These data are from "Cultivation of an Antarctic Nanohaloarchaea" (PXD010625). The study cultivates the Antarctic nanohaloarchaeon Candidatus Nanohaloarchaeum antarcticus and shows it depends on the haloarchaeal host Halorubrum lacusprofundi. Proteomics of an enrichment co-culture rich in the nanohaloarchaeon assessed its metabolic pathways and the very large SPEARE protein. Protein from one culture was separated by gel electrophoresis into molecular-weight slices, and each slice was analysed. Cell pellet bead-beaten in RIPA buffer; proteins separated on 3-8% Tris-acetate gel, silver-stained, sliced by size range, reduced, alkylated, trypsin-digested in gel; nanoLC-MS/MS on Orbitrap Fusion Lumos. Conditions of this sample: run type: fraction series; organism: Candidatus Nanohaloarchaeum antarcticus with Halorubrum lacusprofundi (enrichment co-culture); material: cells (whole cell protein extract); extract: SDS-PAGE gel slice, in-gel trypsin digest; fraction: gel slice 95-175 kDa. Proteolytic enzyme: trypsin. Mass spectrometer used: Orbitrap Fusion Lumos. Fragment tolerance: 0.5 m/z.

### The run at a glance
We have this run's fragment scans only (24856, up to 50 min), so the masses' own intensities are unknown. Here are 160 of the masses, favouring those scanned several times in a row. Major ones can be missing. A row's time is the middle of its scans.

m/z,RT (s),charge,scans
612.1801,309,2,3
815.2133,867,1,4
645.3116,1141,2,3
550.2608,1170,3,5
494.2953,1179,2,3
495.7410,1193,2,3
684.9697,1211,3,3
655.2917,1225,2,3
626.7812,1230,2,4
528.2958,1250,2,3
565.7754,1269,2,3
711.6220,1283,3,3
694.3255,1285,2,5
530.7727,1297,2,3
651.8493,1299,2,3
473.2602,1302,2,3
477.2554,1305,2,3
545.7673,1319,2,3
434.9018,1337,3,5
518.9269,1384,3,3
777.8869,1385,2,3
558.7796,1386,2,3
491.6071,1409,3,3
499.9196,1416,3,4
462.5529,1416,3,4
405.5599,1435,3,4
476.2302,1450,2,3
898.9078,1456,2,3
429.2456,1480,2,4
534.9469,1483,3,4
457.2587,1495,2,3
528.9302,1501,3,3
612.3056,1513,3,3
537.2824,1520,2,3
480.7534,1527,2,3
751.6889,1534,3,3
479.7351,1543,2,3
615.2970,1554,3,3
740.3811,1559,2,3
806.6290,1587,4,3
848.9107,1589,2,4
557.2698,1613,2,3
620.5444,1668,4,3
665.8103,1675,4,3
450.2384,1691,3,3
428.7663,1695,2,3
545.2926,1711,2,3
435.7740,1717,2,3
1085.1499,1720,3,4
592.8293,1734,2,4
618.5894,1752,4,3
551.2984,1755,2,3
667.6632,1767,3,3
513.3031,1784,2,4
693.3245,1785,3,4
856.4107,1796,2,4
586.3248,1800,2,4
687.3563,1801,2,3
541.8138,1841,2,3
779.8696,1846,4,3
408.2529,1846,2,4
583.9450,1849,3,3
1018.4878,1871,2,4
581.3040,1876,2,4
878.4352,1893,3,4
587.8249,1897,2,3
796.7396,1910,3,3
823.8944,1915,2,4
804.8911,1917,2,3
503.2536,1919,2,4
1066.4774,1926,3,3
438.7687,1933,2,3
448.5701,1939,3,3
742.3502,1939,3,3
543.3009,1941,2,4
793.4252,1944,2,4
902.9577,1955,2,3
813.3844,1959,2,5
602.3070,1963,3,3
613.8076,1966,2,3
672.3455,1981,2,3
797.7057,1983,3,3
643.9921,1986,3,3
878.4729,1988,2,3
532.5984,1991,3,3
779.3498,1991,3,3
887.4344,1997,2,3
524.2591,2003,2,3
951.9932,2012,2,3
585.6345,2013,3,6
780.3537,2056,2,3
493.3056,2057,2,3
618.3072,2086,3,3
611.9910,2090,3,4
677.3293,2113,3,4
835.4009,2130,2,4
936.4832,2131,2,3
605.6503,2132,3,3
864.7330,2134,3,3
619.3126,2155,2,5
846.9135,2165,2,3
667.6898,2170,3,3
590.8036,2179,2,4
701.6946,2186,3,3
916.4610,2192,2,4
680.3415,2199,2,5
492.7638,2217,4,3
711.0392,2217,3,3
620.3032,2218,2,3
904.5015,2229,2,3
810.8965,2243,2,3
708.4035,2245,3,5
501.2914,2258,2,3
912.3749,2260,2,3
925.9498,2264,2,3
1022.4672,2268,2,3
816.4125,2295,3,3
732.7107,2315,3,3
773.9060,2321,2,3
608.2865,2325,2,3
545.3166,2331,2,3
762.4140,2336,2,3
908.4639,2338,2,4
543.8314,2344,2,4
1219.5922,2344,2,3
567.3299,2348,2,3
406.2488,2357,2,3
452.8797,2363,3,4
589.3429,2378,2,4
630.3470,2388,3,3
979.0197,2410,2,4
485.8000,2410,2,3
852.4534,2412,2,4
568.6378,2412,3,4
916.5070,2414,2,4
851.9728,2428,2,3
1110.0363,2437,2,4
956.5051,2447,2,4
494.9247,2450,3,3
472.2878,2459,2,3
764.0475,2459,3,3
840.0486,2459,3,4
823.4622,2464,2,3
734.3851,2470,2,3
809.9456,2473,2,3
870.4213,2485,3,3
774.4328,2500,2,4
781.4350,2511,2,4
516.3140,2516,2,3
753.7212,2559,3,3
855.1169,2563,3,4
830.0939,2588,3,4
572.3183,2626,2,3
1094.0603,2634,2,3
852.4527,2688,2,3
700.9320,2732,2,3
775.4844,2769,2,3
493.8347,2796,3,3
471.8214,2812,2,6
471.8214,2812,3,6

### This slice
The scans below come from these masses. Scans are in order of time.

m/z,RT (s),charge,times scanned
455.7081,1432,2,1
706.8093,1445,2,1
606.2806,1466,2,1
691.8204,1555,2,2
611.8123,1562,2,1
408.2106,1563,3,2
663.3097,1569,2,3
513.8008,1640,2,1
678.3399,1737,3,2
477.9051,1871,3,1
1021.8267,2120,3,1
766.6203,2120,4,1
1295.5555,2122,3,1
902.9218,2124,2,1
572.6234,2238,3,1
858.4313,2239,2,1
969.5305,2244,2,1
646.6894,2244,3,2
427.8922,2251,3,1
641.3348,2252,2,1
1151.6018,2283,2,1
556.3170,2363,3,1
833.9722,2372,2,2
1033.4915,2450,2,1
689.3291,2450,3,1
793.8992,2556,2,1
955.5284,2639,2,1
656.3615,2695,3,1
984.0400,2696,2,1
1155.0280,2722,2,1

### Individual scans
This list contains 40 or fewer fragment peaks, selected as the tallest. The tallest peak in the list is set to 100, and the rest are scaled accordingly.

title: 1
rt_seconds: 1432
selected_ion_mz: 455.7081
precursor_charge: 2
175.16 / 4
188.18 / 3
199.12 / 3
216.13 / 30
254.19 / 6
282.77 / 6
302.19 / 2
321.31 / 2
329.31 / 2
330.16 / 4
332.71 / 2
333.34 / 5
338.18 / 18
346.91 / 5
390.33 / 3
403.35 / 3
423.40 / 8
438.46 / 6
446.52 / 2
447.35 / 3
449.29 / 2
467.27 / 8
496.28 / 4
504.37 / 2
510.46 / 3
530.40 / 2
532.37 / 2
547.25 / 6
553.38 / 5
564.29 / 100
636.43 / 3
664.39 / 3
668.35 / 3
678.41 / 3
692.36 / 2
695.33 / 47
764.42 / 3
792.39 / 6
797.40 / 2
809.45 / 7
What each peak is:
175.16,y1 +R
338.18,y2 +Y
467.27,y3 +E
564.29,y4 +P
695.33,y5 +M
809.45,y6 +N
216.13,b2 +TN
449.29,y3-18
547.25,y4-17
792.39,y6-17
199.12,b2-17
330.16,b3-17
188.18,a2
Likeliest peptide: TNMPEYR, 0.99

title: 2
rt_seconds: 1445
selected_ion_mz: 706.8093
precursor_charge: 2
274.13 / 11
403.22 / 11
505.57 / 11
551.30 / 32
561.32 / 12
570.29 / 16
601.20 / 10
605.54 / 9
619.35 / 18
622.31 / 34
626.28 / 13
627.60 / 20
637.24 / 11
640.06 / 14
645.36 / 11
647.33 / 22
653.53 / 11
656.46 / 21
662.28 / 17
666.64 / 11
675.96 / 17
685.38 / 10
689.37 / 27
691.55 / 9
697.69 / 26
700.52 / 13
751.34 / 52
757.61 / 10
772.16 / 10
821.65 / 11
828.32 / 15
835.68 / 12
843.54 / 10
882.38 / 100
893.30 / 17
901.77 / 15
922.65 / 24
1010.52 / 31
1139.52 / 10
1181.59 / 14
What each peak is:
551.30,y4
622.31,y5 +A
751.34,y6 +E
882.38,y7 +M
1010.52,y8 +K
1139.52,y9 +E
570.29,y9^2+
656.46,y11^2+ +GD
274.13,b3 +TGD
403.22,b4 +E
662.28,b6 +KM
645.36,b6-17
697.69,parent-18^2+
Likeliest peptide: TGDEKMEAFNDR, 0.99

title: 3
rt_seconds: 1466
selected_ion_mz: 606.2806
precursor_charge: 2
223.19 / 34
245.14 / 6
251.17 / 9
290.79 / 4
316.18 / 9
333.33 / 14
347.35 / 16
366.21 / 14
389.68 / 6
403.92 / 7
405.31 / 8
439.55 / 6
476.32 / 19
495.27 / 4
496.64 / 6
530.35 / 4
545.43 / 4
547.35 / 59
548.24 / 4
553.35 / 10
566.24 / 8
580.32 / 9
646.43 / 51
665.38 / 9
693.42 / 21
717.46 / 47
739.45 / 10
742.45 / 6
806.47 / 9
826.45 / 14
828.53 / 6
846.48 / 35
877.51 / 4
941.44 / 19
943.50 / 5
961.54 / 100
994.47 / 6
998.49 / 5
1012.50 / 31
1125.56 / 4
What each peak is:
405.31,y3 +TER
476.32,y4 +A
547.35,y5 +A
646.43,y6 +V
717.46,y7 +A
846.48,y8 +E
961.54,y9 +D
251.17,b2 +SY
366.21,b3 +D
495.27,b4 +E
566.24,b5 +A
665.38,b6 +V
530.35,y5-17
828.53,y8-18
943.50,y9-18
223.19,a2
Likeliest peptide: SYDEAVAATER, 0.99

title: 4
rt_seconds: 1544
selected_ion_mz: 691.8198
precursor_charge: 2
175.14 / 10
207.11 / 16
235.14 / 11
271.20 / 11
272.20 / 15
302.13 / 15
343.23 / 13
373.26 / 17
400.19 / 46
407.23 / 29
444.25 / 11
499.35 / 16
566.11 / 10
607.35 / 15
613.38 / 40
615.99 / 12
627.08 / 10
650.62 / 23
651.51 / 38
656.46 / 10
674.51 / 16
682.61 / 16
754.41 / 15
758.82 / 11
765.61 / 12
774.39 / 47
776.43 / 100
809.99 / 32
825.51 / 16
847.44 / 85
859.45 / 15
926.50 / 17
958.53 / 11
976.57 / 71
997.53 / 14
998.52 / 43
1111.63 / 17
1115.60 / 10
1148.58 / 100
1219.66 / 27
What each peak is:
175.14,y1 +R
343.23,y3 +PA
400.19,y4 +G
499.35,y5 +V
613.38,y6 +N
776.43,y7 +Y
847.44,y8 +A
976.57,y9 +E
1148.58,y10 +D[+57.0215]
1219.66,y11 +A
235.14,b2 +YA
407.23,b3 +D[+57.0215]
607.35,b5 +EA
958.53,y9-18
207.11,a2
Likeliest peptide: YAD[+57.0215]EAYNVGPAR, 0.75

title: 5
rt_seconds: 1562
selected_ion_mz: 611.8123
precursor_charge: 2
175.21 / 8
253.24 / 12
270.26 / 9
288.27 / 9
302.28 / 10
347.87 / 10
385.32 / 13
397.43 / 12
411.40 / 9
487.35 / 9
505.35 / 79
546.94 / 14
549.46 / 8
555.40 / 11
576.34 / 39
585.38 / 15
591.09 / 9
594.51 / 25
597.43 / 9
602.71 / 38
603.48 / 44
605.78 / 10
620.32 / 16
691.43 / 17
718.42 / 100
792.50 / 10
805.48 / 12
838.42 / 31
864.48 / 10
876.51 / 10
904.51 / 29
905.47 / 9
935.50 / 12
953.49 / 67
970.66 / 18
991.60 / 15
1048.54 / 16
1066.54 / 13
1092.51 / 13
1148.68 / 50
What each peak is:
175.21,y1 +R
505.35,y5
620.32,y6 +D
691.43,y7 +A
838.42,y8 +F
953.49,y9 +D
555.40,y10^2+ +R
270.26,b2 +LR
385.32,b3 +D
718.42,b6 +FAD
805.48,b7 +S
904.51,b8 +V
991.60,b9 +S
1048.54,b10 +G
487.35,y5-18
935.50,y9-18
253.24,b2-17
585.38,b5-18
876.51,a8
602.71,parent-18^2+
905.47,b8 13C
Likeliest peptide: LRDFADSVSGR, 0.99

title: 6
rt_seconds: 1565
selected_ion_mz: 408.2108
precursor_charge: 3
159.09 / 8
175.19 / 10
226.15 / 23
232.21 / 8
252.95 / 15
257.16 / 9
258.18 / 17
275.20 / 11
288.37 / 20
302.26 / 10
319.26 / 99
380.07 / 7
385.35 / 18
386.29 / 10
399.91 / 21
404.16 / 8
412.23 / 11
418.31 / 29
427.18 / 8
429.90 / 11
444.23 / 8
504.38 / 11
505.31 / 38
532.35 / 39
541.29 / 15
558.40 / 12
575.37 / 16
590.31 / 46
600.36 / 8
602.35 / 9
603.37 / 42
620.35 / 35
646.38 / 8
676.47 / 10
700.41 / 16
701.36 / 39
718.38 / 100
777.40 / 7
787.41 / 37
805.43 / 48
The same neutral mass as scan 5, in a different charge state and at about the same time. Recurring here: that scan's b3, b6, b7, y1, y5 and y6.
What each peak is:
175.19,y1 +R
232.21,y2 +G
319.26,y3 +S
418.31,y4 +V
505.31,y5 +S
620.35,y6 +D
385.35,b3 +LRD
532.35,b4 +F
603.37,b5 +A
718.38,b6 +D
805.43,b7 +S
602.35,y6-18
700.41,b6-18
787.41,b7-18
504.38,a4
777.40,a7
Likeliest peptide: LRDFADSVSGR, 0.99

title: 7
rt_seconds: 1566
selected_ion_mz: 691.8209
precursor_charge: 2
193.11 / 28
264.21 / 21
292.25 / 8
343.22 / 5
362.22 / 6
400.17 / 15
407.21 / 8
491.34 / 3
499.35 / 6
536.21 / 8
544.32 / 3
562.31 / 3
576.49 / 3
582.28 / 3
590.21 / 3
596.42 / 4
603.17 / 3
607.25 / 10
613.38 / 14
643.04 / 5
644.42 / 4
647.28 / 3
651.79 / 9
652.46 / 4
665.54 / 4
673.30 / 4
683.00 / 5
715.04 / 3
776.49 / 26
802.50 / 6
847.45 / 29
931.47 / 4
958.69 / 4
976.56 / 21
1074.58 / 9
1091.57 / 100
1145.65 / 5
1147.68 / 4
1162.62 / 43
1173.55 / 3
What each peak is:
343.22,y3 +PAR
400.17,y4 +G
499.35,y5 +V
613.38,y6 +N
776.49,y7 +Y
847.45,y8 +A
976.56,y9 +E
1091.57,y10 +D
1162.62,y11 +A
292.25,b2 +[+57.0215]-YA
407.21,b3 +D
536.21,b4 +E
607.25,b5 +A
596.42,y6-17
1074.58,y10-17
1145.65,y11-17
590.21,b5-17
193.11,a1
264.21,a2
683.00,parent-18^2+
Likeliest peptide: [+57.0215]-YADEAYNVGPAR, 0.75

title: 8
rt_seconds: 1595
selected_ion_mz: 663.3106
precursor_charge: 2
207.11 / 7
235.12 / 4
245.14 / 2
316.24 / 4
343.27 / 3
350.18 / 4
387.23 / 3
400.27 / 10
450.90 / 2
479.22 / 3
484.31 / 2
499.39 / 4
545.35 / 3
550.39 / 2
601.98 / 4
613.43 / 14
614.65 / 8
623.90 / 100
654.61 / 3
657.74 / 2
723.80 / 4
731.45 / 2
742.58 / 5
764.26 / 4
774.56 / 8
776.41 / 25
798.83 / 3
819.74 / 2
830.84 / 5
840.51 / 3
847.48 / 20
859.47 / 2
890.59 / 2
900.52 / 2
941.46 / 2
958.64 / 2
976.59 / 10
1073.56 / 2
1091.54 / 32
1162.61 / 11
What each peak is:
343.27,y3 +PAR
400.27,y4 +G
499.39,y5 +V
613.43,y6 +N
776.41,y7 +Y
847.48,y8 +A
976.59,y9 +E
1091.54,y10 +D
1162.61,y11 +A
235.12,b2 +YA
350.18,b3 +D
479.22,b4 +E
550.39,b5 +A
958.64,y9-18
1073.56,y10-18
207.11,a2
Likeliest peptide: YADEAYNVGPAR, 0.99

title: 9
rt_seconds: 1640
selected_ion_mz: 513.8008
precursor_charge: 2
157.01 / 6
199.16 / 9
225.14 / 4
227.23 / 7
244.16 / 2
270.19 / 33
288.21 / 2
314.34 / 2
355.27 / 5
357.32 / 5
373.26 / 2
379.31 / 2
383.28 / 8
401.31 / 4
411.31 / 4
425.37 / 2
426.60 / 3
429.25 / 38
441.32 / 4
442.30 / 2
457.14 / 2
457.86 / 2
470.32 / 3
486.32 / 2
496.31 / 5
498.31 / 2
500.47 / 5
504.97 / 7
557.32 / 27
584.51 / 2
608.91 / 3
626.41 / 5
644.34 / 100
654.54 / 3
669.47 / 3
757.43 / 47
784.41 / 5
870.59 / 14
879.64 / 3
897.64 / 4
What each peak is:
429.25,y5
557.32,y7 +GA
644.34,y8 +S
757.43,y9 +I
379.31,y9^2+
870.59,y10 +L
157.01,b2 +GV
270.19,b3 +L
383.28,b4 +I
470.32,b5 +S
411.31,y5-18
626.41,y8-18
355.27,a4
504.97,parent-18^2+
Likeliest peptide: GVLISGAPGAGK, 0.99

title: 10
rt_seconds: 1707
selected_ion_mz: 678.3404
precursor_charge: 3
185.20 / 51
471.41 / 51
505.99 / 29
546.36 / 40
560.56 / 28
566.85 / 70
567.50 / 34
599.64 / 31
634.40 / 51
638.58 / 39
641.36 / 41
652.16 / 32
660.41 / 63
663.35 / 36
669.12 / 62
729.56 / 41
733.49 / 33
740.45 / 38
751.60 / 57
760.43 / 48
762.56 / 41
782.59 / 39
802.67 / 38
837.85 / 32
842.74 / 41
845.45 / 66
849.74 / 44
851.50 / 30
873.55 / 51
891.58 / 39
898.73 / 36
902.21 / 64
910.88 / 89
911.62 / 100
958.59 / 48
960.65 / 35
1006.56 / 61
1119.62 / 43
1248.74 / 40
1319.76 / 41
What each peak is:
471.41,y4
634.40,y5 +Y
762.56,y6 +K
891.58,y7 +E
1006.56,y8 +D
1119.62,y9 +I
560.56,y9^2+
1248.74,y10 +E
1319.76,y11 +A
660.41,y11^2+
910.88,y15^2+
960.65,y16^2+ +V
185.20,a2
Likeliest peptide: LVEENEAEIDEKYPNLK, 0.99

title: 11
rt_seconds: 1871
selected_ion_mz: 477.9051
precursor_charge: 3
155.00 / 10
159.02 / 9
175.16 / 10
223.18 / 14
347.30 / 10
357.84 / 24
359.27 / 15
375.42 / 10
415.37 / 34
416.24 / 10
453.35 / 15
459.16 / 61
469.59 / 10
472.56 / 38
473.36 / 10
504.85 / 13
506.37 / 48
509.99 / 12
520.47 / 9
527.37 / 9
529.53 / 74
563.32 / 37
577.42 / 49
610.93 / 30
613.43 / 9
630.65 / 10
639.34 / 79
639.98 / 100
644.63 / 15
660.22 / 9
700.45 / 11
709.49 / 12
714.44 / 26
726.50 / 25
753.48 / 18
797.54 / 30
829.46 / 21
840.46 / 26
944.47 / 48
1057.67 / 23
What each peak is:
175.16,y1 +R
359.27,y3 +LA
506.37,y4 +F
577.42,y5 +A
714.44,y6 +H
357.84,y6^2+
829.46,y7 +D
415.37,y7^2+
944.47,y8 +D
1057.67,y9 +L
529.53,y9^2+
610.93,y10^2+ +Y
639.34,y11^2+ +G
459.16,y12^3+ +P
155.00,b2 +GP
520.47,y9-18^2+
Likeliest peptide: GPGYLDDHAFLAR, 0.99

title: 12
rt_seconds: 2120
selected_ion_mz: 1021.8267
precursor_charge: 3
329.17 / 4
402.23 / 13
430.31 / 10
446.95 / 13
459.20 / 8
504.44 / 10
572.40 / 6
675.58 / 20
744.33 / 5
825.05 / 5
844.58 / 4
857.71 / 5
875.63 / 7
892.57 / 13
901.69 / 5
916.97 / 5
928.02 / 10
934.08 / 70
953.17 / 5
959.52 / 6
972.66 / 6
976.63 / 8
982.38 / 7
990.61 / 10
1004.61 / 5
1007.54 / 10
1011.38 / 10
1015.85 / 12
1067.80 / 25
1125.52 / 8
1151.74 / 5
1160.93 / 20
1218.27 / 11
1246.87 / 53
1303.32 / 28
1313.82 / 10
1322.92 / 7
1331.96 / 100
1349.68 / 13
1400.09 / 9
What each peak is:
430.31,y3 +VRR
892.57,y7
446.95,y7^2+
1007.54,y8 +D
504.44,y8^2+
1349.68,y12
675.58,y12^2+
825.05,y15^2+ +LAD
875.63,y16^2+ +T
1011.38,y19^2+ +TGL
1067.80,y20^2+ +I
1125.52,y21^2+ +D
1160.93,y22^2+ +A
1218.27,y23^2+ +D
1246.87,y24^2+ +G
1303.32,y25^2+ +I
1331.96,y26^2+ +G
1400.09,y27^2+ +H
402.23,b3 +TYH
459.20,b4 +G
572.40,b5 +I
744.33,b7 +GD
1151.74,y22-18^2+
1322.92,y26-18^2+
934.08,y27^3+ or b19-18^2+
1015.85,parent-18^3+
Likeliest peptide: TYHGIGDADITGLTLADAVGDDSYPDVRR, 0.99

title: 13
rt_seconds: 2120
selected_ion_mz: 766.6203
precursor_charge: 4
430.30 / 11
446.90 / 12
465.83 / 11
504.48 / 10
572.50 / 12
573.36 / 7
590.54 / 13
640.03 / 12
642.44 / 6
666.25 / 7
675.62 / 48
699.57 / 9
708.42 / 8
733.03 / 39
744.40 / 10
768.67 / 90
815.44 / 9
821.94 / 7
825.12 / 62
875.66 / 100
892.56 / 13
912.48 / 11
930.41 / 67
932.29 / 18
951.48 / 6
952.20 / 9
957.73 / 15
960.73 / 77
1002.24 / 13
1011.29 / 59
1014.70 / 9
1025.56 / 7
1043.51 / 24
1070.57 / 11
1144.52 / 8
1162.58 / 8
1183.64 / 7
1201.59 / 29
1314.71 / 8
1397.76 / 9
Same neutral mass as scan 12, at another charge and at about the same time. Recurring here: that scan's y3, y7, y7^2+, y8^2+, y12^2+, y15^2+, y16^2+ and y19^2+.
What each peak is:
430.30,y3 +VRR
642.44,y5 +PD
892.56,y7 +SY
446.90,y7^2+
504.48,y8^2+ +D
590.54,y10^2+ +GD
640.03,y11^2+ +V
675.62,y12^2+ +A
733.03,y13^2+ +D
768.67,y14^2+ +A
825.12,y15^2+ +L
875.66,y16^2+ +T
932.29,y17^2+ +L
960.73,y18^2+ +G
1011.29,y19^2+ +T
744.40,b7
815.44,b8 +A
930.41,b9 +D
465.83,b9^2+
1043.51,b10 +I
1144.52,b11 +T
1201.59,b12 +G
1314.71,b13 +L
708.42,b14^2+ +T
1162.58,y10-17
951.48,y18-18^2+
1002.24,y19-18^2+
912.48,b9-18
1025.56,b10-18
1183.64,b12-18
1397.76,b14-18
699.57,b14-18^2+
Likeliest peptide: TYHGIGDADITGLTLADAVGDDSYPDVRR, 0.99

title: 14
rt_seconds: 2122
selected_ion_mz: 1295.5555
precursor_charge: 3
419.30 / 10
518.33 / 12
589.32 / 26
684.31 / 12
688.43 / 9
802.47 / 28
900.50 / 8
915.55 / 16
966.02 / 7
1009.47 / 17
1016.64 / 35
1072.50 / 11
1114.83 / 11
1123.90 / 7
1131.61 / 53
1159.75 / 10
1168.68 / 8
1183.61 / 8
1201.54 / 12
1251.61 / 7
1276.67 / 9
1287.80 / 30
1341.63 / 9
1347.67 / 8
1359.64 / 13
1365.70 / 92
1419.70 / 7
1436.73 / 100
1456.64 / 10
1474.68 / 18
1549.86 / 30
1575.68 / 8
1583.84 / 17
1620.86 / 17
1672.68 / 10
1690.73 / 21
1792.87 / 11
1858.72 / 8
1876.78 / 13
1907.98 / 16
What each peak is:
419.30,y3 +EDR
518.33,y4 +V
589.32,y5 +A
688.43,y6 +V
802.47,y7 +N
915.55,y8 +L
1016.64,y9 +T
1131.61,y10 +D
1365.70,y12 +AY
1436.73,y13 +A
1549.86,y14 +L
1620.86,y15 +A
1792.87,y17 +GD
1907.98,y18 +D
900.50,b9
1072.50,b11 +GD
1201.54,b12 +E
1359.64,b14 +SA
1474.68,b15 +D
1575.68,b16 +T
1690.73,b17 +D
1876.78,b19 +GE
1168.68,b24^2+
1276.67,y11-18
1347.67,y12-18
1419.70,y13-17
1183.61,b12-18
1341.63,b14-18
1456.64,b15-18
1672.68,b17-18
1858.72,b19-18
1123.90,b23-18^2+
1159.75,b24-18^2+
1251.61,b26-18^2+
Likeliest peptide: EAAEAGSFHGDESADTDGETDGDALAAYDTLNVAVEDR, 0.99

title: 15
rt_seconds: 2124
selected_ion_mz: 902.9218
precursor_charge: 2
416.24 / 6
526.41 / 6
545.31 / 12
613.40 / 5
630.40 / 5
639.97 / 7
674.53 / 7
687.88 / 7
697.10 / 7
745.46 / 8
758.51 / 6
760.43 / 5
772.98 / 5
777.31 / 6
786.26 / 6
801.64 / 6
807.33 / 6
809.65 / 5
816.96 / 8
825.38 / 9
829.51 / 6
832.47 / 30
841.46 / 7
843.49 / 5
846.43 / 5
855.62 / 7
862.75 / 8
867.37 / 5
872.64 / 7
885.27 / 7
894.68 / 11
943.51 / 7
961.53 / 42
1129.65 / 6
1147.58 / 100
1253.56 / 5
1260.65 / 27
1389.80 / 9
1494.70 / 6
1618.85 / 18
What each peak is:
674.53,y5
745.46,y6 +A
832.47,y7 +S
961.53,y8 +E
1147.58,y9 +W
1389.80,y11 +EI
1618.85,y14 +GGD
943.51,y8-18
1129.65,y9-18
630.40,a7
545.31,b6 or y4
1260.65,y10 or b12
Likeliest peptide: SVGGDEIWESAEEQLR, 0.99

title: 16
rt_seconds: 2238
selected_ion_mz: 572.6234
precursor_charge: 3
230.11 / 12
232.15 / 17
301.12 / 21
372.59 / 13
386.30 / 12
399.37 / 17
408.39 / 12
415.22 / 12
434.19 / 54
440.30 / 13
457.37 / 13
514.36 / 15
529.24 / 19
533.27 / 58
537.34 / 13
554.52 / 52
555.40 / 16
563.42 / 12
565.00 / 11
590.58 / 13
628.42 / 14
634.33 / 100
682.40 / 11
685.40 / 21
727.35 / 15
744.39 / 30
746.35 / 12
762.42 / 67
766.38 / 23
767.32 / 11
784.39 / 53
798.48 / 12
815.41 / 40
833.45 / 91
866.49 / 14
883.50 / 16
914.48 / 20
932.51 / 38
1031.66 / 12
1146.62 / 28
What each peak is:
232.15,y2 +GR
434.19,y4 +SD
533.27,y5 +V
634.33,y6 +T
762.42,y7 +Q
833.45,y8 +A
932.51,y9 +V
1031.66,y10 +V
1146.62,y11 +D
386.30,b4
457.37,b5 +A
784.39,b8 +LDV
883.50,b9 +V
744.39,y7-18
408.39,y8-18^2+
914.48,y9-18
565.00,y11-18^2+
440.30,b5-17
766.38,b8-18
866.49,b9-17
685.40,b7 or b14^2+
767.32,b8-18 13C
Likeliest peptide: GVNDALDVVAQTVSDGR, 0.99

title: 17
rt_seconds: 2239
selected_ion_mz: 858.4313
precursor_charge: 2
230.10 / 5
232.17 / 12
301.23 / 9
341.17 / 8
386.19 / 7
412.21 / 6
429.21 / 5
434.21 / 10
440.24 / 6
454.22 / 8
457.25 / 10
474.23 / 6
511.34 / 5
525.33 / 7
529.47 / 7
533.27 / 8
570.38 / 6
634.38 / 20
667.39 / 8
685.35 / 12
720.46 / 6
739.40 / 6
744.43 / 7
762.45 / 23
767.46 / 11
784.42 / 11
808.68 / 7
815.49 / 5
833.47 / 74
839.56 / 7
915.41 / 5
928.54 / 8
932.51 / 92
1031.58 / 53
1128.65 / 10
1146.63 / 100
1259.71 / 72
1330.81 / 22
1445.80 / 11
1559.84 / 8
The same neutral mass as scan 16, in a different charge state and at about the same time. Shared peaks include that scan's y4, y5, y6, y7, y8, y9, y10 and y11.
What each peak is:
232.17,y2 +GR
434.21,y4 +SD
533.27,y5 +V
634.38,y6 +T
762.45,y7 +Q
833.47,y8 +A
932.51,y9 +V
1031.58,y10 +V
1146.63,y11 +D
1259.71,y12 +L
1330.81,y13 +A
1445.80,y14 +D
1559.84,y15 +N
386.19,b4
457.25,b5 +A
570.38,b6 +L
685.35,b7 +D
784.42,b8 +V
744.43,y7-18
815.49,y8-18
915.41,y9-17
1128.65,y11-18
440.24,b5-17
667.39,b7-18
767.46,b8-17
429.21,a5
Likeliest peptide: GVNDALDVVAQTVSDGR, 0.99

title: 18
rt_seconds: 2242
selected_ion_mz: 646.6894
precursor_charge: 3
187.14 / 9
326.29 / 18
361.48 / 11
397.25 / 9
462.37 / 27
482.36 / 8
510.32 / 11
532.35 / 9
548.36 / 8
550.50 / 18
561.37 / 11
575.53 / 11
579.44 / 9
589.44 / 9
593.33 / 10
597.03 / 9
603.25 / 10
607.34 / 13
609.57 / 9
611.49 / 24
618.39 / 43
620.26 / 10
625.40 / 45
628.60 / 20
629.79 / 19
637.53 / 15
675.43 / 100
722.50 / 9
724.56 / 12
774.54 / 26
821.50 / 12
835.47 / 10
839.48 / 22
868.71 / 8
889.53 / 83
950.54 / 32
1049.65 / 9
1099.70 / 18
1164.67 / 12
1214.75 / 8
What each peak is:
462.37,y4
561.37,y5 +V
618.39,y6 +G
675.43,y7 +G
774.54,y8 +V
889.53,y9 +D
1099.70,y11 +PI
550.50,y11^2+
1214.75,y12 +D
482.36,b5
611.49,b6 +E
724.56,b7 +L
839.48,b8 +D
1049.65,b10 +PI
1164.67,b11 +D
593.33,b6-18
821.50,b8-18
187.14,a2
Likeliest peptide: LTPVAELDPIDVGGVTVSR, 0.99

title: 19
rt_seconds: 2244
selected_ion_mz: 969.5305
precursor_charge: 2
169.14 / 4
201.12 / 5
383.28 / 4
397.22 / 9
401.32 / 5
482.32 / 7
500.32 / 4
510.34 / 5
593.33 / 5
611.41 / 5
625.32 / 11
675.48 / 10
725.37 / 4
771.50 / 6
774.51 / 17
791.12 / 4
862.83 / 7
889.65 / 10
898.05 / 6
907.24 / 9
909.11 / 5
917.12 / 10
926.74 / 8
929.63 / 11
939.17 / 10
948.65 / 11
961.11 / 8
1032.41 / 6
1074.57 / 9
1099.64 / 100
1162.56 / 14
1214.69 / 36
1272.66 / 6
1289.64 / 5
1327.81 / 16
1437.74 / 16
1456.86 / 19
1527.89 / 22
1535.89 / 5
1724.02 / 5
Same neutral mass as scan 18, in a different charge state and at about the same time. The peaks in common include that scan's b5, b6, y7, y8, y9, y11 and y12.
What each peak is:
675.48,y7
774.51,y8 +V
889.65,y9 +D
1099.64,y11 +PI
1214.69,y12 +D
1327.81,y13 +L
1456.86,y14 +E
1527.89,y15 +A
1724.02,y17 +PV
862.83,y17^2+
482.32,b5
611.41,b6 +E
593.33,b6-18
383.28,a4
Likeliest peptide: LTPVAELDPIDVGGVTVSR, 0.99

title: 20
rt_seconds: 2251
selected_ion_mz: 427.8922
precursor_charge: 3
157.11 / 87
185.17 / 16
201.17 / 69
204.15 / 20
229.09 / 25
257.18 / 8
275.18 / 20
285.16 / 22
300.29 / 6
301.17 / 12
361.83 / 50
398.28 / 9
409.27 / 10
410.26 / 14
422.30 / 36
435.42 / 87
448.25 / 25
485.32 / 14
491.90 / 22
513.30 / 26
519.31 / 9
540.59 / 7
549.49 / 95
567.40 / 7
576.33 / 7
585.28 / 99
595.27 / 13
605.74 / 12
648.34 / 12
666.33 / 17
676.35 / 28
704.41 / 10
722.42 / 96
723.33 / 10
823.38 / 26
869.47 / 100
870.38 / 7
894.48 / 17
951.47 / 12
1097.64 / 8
What each peak is:
204.15,y2 +GK
275.18,y3 +A
422.30,y4 +F
585.28,y5 +Y
722.42,y6 +H
361.83,y6^2+
869.47,y7 +F
435.42,y7^2+
491.90,y8^2+ +I
1097.64,y9 +D
549.49,y9^2+
605.74,y10^2+ +I
185.17,b2 +AI
300.29,b3 +D
257.18,y3-18
567.40,y5-18
157.11,a2
723.33,y6 13C
870.38,y7 13C
Likeliest peptide: AIDIFHYFAGK, 0.99

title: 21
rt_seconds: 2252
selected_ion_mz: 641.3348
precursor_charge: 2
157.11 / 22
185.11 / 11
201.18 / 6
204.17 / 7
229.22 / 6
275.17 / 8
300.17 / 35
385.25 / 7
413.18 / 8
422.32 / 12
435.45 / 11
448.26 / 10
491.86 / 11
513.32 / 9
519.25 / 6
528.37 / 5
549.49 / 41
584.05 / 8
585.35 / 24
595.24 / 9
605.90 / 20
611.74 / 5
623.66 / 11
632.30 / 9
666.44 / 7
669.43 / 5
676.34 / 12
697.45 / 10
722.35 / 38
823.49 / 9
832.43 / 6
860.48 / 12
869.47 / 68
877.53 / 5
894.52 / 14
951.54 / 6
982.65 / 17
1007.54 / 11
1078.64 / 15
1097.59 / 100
The same neutral mass as scan 20, at another charge and at about the same time. The peaks in common include that scan's y5, y6, y7, y7^2+, y8^2+, y9, y9^2+ and y10^2+.
What each peak is:
204.17,y2 +GK
275.17,y3 +A
422.32,y4 +F
585.35,y5 +Y
722.35,y6 +H
869.47,y7 +F
435.45,y7^2+
982.65,y8 +I
491.86,y8^2+
1097.59,y9 +D
549.49,y9^2+
605.90,y10^2+ +I
185.11,b2 +AI
300.17,b3 +D
413.18,b4 +I
697.45,b6 +FH
860.48,b7 +Y
1007.54,b8 +F
1078.64,b9 +A
157.11,a2
385.25,a4
669.43,a6
832.43,a7
632.30,parent-18^2+
Likeliest peptide: AIDIFHYFAGK, 0.99

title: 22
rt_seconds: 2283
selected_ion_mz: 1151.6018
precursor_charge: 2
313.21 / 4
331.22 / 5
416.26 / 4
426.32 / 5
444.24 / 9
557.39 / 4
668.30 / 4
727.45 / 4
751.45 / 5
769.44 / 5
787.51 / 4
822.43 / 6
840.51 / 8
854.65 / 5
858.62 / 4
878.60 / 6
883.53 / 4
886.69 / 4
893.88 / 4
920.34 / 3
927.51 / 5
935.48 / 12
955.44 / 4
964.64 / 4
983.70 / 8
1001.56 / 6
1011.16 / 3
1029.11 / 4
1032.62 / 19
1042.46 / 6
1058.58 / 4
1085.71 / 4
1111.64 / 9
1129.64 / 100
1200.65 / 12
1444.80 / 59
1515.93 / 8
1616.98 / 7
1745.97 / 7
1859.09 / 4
What each peak is:
878.60,y8
935.48,y9 +G
1032.62,y10 +P
1129.64,y11 +P
1200.65,y12 +A
1444.80,y14 +PF
1515.93,y15 +A
1616.98,y16 +T
1745.97,y17 +E
1859.09,y18 +I
331.22,b4
444.24,b5 +I
557.39,b6 +I
787.51,b8 +ET
858.62,b9 +A
955.44,b10 +P
1111.64,y11-18
313.21,b4-18
426.32,b5-18
668.30,b7-18
769.44,b8-18
840.51,b9-18
416.26,a5
927.51,a10
Likeliest peptide: TGTAIIETAPFAPPGPSGFTLEK, 0.99

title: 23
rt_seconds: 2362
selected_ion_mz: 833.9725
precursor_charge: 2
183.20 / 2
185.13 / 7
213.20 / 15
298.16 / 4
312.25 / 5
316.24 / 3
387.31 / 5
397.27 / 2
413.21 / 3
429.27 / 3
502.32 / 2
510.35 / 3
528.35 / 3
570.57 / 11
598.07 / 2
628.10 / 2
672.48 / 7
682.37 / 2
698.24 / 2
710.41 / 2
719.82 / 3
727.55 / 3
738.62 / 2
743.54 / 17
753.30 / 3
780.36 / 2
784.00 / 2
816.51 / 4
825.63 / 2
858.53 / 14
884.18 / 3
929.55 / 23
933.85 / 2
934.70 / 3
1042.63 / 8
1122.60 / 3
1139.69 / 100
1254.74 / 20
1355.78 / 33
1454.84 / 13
What each peak is:
387.31,y3 +VLR
502.32,y4 +D
672.48,y6 +GL
743.54,y7 +A
858.53,y8 +D
929.55,y9 +A
1042.63,y10 +I
1139.69,y11 +P
570.57,y11^2+
1254.74,y12 +D
1355.78,y13 +T
1454.84,y14 +V
213.20,b2 +VL
312.25,b3 +V
413.21,b4 +T
528.35,b5 +D
738.62,b7 +PI
1122.60,y11-17
510.35,b5-18
185.13,a2
710.41,a7
Likeliest peptide: VLVTDPIADAGLDVLR, 0.99

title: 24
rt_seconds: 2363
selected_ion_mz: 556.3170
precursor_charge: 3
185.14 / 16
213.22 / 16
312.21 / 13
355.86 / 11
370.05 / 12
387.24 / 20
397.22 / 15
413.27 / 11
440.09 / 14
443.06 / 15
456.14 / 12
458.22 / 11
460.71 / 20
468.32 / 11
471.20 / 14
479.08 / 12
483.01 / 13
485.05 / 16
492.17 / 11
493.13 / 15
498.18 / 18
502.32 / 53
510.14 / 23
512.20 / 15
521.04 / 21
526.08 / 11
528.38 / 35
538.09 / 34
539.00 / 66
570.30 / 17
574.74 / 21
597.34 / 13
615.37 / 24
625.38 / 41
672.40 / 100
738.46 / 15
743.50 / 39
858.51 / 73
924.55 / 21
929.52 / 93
Same neutral mass as scan 23, in a different charge state and at about the same time. Recurring here: scan 23's b7, y3, y4, y6, y7, y8, y9 and y11^2+.
What each peak is:
387.24,y3 +VLR
502.32,y4 +D
615.37,y5 +L
672.40,y6 +G
743.50,y7 +A
858.51,y8 +D
929.52,y9 +A
570.30,y11^2+ +PI
213.22,b2 +VL
312.21,b3 +V
413.27,b4 +T
528.38,b5 +D
625.38,b6 +P
738.46,b7 +I
924.55,b9 +AD
498.18,b10^2+ +A
185.14,a2
597.34,a6 or y5-18
Likeliest peptide: VLVTDPIADAGLDVLR, 0.99

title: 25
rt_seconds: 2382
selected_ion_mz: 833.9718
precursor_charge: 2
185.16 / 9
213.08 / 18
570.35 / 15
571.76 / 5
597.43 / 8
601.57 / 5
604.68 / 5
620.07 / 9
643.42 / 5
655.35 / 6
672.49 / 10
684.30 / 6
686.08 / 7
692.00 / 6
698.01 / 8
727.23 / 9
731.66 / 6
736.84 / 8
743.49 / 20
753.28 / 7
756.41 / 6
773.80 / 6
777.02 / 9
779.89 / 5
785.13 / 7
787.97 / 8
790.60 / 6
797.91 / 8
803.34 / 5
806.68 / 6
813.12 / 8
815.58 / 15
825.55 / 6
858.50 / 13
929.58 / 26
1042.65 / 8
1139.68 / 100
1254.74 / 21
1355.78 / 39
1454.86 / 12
The same neutral mass as scan 24, in a different charge state and at about the same time. Recurring here: scan 24's b2, y6, y7, y8, y9 and y11^2+.
What each peak is:
672.49,y6
743.49,y7 +A
858.50,y8 +D
929.58,y9 +A
1042.65,y10 +I
1139.68,y11 +P
570.35,y11^2+
1254.74,y12 +D
1355.78,y13 +T
1454.86,y14 +V
213.08,b2 +VL
655.35,y6-17
185.16,a2
597.43,a6 or y5-18
Likeliest peptide: VLVTDPIADAGLDVLR, 0.99

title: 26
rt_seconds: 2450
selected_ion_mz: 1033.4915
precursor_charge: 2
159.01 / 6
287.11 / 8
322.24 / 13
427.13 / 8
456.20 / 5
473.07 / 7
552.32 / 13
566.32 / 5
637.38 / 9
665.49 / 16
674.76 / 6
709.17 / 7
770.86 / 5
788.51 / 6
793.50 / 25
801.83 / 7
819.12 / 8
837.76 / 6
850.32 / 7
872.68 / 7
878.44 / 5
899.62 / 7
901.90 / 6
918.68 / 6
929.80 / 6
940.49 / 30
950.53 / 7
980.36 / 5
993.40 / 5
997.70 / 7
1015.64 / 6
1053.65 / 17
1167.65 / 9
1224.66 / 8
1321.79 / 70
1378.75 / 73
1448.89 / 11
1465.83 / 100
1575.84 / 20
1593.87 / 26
What each peak is:
322.24,y2 +FR
552.32,y4 +TE
665.49,y5 +I
793.50,y6 +Q
940.49,y7 +F
1053.65,y8 +L
1167.65,y9 +N
1224.66,y10 +G
1321.79,y11 +P
1378.75,y12 +G
1465.83,y13 +S
1593.87,y14 +Q
287.11,b3 +DNG
1448.89,y13-17
1575.84,y14-18
788.51,y14-18^2+
456.20,b4-17
159.01,immonium W
Likeliest peptide: DNGWQSGPGNLFQITEFR, 0.99

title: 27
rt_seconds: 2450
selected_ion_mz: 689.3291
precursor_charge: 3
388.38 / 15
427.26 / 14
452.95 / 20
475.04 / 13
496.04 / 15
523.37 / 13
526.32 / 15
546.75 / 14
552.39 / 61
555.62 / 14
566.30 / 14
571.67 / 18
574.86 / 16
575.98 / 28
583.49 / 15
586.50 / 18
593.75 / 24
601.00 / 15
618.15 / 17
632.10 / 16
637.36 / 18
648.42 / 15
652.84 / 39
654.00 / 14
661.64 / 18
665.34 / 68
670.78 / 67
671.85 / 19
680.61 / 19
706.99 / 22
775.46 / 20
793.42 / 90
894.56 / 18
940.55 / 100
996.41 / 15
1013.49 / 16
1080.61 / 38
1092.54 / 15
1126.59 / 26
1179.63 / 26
Same neutral mass as scan 26, in a different charge state and at about the same time. The peaks in common include scan 26's y4, y5, y6 and y7.
What each peak is:
552.39,y4
665.34,y5 +I
793.42,y6 +Q
940.55,y7 +F
661.64,y11^2+
1013.49,b10
1126.59,b11 +L
637.36,b12^2+ +F
648.42,y5-17
775.46,y6-18
996.41,b10-17
Likeliest peptide: DNGWQSGPGNLFQITEFR, 0.90

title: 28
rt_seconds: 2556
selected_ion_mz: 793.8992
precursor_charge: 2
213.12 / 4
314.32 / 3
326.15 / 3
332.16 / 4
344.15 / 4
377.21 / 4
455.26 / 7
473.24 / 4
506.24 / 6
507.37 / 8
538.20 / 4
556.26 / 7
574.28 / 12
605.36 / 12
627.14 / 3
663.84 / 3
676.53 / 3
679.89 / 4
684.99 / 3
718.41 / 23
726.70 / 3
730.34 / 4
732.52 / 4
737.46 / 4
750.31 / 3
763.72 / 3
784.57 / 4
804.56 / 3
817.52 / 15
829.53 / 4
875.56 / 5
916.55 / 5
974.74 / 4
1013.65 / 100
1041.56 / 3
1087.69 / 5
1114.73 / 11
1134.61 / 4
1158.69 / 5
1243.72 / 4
What each peak is: none made
Likeliest peptide: unknown

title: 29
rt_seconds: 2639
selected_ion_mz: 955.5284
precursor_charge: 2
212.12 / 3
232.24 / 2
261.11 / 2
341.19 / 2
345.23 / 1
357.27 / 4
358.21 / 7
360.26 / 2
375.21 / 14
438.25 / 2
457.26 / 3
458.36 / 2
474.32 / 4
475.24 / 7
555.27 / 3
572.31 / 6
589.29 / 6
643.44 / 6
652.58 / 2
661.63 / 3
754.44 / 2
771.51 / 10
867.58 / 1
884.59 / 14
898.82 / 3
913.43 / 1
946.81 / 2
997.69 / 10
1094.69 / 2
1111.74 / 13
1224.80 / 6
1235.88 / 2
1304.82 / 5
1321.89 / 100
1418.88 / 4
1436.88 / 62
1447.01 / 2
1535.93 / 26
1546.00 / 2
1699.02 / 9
What each peak is:
232.24,y2 +GR
345.23,y3 +L
458.36,y4 +L
643.44,y6 +AN
771.51,y7 +Q
884.59,y8 +L
997.69,y9 +L
1111.74,y10 +N
1224.80,y11 +L
1321.89,y12 +P
661.63,y12^2+
1436.88,y13 +D
1535.93,y14 +V
1699.02,y15 +Y
898.82,y16^2+ +P
212.12,b2 +NP
375.21,b3 +Y
474.32,b4 +V
589.29,b5 +D
913.43,b8 +PLN
555.27,y5-17
754.44,y7-17
867.58,y8-17
1094.69,y10-17
1304.82,y12-17
1418.88,y13-18
357.27,b3-18
358.21,b3-17
457.26,b4-17
Likeliest peptide: NPYVDPLNLLQANLLGR, 0.99

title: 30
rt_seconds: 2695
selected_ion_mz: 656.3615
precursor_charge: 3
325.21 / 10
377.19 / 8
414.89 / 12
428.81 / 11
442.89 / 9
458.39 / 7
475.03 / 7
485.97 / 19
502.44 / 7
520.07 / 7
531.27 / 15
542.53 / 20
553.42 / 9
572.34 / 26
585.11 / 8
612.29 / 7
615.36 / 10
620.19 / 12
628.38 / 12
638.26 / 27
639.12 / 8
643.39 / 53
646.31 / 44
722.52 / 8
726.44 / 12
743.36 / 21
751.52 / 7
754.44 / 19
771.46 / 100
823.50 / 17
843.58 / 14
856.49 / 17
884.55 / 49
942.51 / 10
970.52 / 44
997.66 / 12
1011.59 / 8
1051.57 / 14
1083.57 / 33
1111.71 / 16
Against scan 29, this peptide measures about 57.02 Da heavier. The peaks in common include scan 29's y4, y6, y7, y8, y9 and y10. Shifted by that mass: that scan's b4 to 531.27, b5 to 646.31, b8 to 970.52.
What each peak is:
458.39,y4
572.34,y5 +N
643.39,y6 +A
771.46,y7 +Q
884.55,y8 +L
442.89,y8^2+
997.66,y9 +L
1111.71,y10 +N
531.27,b4
646.31,b5 +D
743.36,b6 +P
856.49,b7 +L
428.81,b7^2+
970.52,b8 +N
485.97,b8^2+
1083.57,b9 +L
542.53,b9^2+
754.44,y7-17
628.38,b5-18
Likeliest peptide: [+57.0215]-NPYVDPLNLLQANLLGR, 0.75

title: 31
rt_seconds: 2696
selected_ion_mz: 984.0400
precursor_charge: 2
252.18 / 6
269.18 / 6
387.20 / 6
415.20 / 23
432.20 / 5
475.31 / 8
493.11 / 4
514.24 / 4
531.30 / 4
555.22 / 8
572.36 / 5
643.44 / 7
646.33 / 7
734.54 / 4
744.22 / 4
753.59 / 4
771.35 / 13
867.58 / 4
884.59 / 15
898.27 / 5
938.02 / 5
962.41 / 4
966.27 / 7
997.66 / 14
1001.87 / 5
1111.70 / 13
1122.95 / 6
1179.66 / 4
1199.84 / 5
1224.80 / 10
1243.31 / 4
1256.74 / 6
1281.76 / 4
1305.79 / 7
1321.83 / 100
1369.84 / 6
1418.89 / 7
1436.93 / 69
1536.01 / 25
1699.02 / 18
Relative to scan 29, this peptide measures about 57.02 Da heavier. Recurring here: scan 29's y8, y9, y10, y11, y12, y13, y14 and y15. Shifted by that mass: scan 29's b2 to 269.18, b3 to 432.20, b4 to 531.30, b5 to 646.33.
What each peak is:
572.36,y5
643.44,y6 +A
771.35,y7 +Q
884.59,y8 +L
997.66,y9 +L
1111.70,y10 +N
1224.80,y11 +L
1321.83,y12 +P
1436.93,y13 +D
1536.01,y14 +V
1699.02,y15 +Y
269.18,b2 +[+57.0215]-NP
432.20,b3 +Y
531.30,b4 +V
646.33,b5 +D
555.22,y5-17
753.59,y7-18
867.58,y8-17
1418.89,y13-18
252.18,b2-17
415.20,b3-17
514.24,b4-17
1179.66,b10-17
Likeliest peptide: [+57.0215]-NPYVDPLNLLQANLLGR, 0.70

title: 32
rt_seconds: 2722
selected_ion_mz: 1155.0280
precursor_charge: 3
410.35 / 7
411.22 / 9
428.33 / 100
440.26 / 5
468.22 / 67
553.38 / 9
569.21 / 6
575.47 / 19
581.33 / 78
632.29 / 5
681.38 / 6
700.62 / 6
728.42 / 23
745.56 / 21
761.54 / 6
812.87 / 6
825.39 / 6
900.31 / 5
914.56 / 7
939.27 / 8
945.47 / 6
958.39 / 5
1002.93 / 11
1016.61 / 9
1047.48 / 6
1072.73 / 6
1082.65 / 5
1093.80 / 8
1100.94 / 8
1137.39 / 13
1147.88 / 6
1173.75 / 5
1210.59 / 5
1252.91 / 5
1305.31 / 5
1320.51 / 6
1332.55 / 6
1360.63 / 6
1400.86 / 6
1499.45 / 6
What each peak is: none made
Likeliest peptide: unassigned

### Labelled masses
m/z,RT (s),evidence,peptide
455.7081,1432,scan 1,TNMPEYR
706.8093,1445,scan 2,TGDEKMEAFNDR
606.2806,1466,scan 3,SYDEAVAATER
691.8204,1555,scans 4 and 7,[+57.0215]-YADEAYNVGPAR (uncertain)
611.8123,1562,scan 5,LRDFADSVSGR
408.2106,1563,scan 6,LRDFADSVSGR
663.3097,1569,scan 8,YADEAYNVGPAR
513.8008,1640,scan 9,GVLISGAPGAGK
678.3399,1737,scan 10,LVEENEAEIDEKYPNLK
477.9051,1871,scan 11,GPGYLDDHAFLAR
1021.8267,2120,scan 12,TYHGIGDADITGLTLADAVGDDSYPDVRR
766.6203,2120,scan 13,TYHGIGDADITGLTLADAVGDDSYPDVRR
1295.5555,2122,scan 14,EAAEAGSFHGDESADTDGETDGDALAAYDTLNVAVEDR
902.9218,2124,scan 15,SVGGDEIWESAEEQLR
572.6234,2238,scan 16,GVNDALDVVAQTVSDGR
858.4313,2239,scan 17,GVNDALDVVAQTVSDGR
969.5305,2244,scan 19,LTPVAELDPIDVGGVTVSR
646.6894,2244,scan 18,LTPVAELDPIDVGGVTVSR
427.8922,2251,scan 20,AIDIFHYFAGK
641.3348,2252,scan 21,AIDIFHYFAGK
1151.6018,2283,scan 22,TGTAIIETAPFAPPGPSGFTLEK
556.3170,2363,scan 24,VLVTDPIADAGLDVLR
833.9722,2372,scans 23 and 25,VLVTDPIADAGLDVLR
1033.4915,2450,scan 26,DNGWQSGPGNLFQITEFR
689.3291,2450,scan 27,DNGWQSGPGNLFQITEFR
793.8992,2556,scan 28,not assigned
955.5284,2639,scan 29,NPYVDPLNLLQANLLGR
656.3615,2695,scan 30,[+57.0215]-NPYVDPLNLLQANLLGR (uncertain)
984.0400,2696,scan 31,[+57.0215]-NPYVDPLNLLQANLLGR (uncertain)
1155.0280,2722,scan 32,not assigned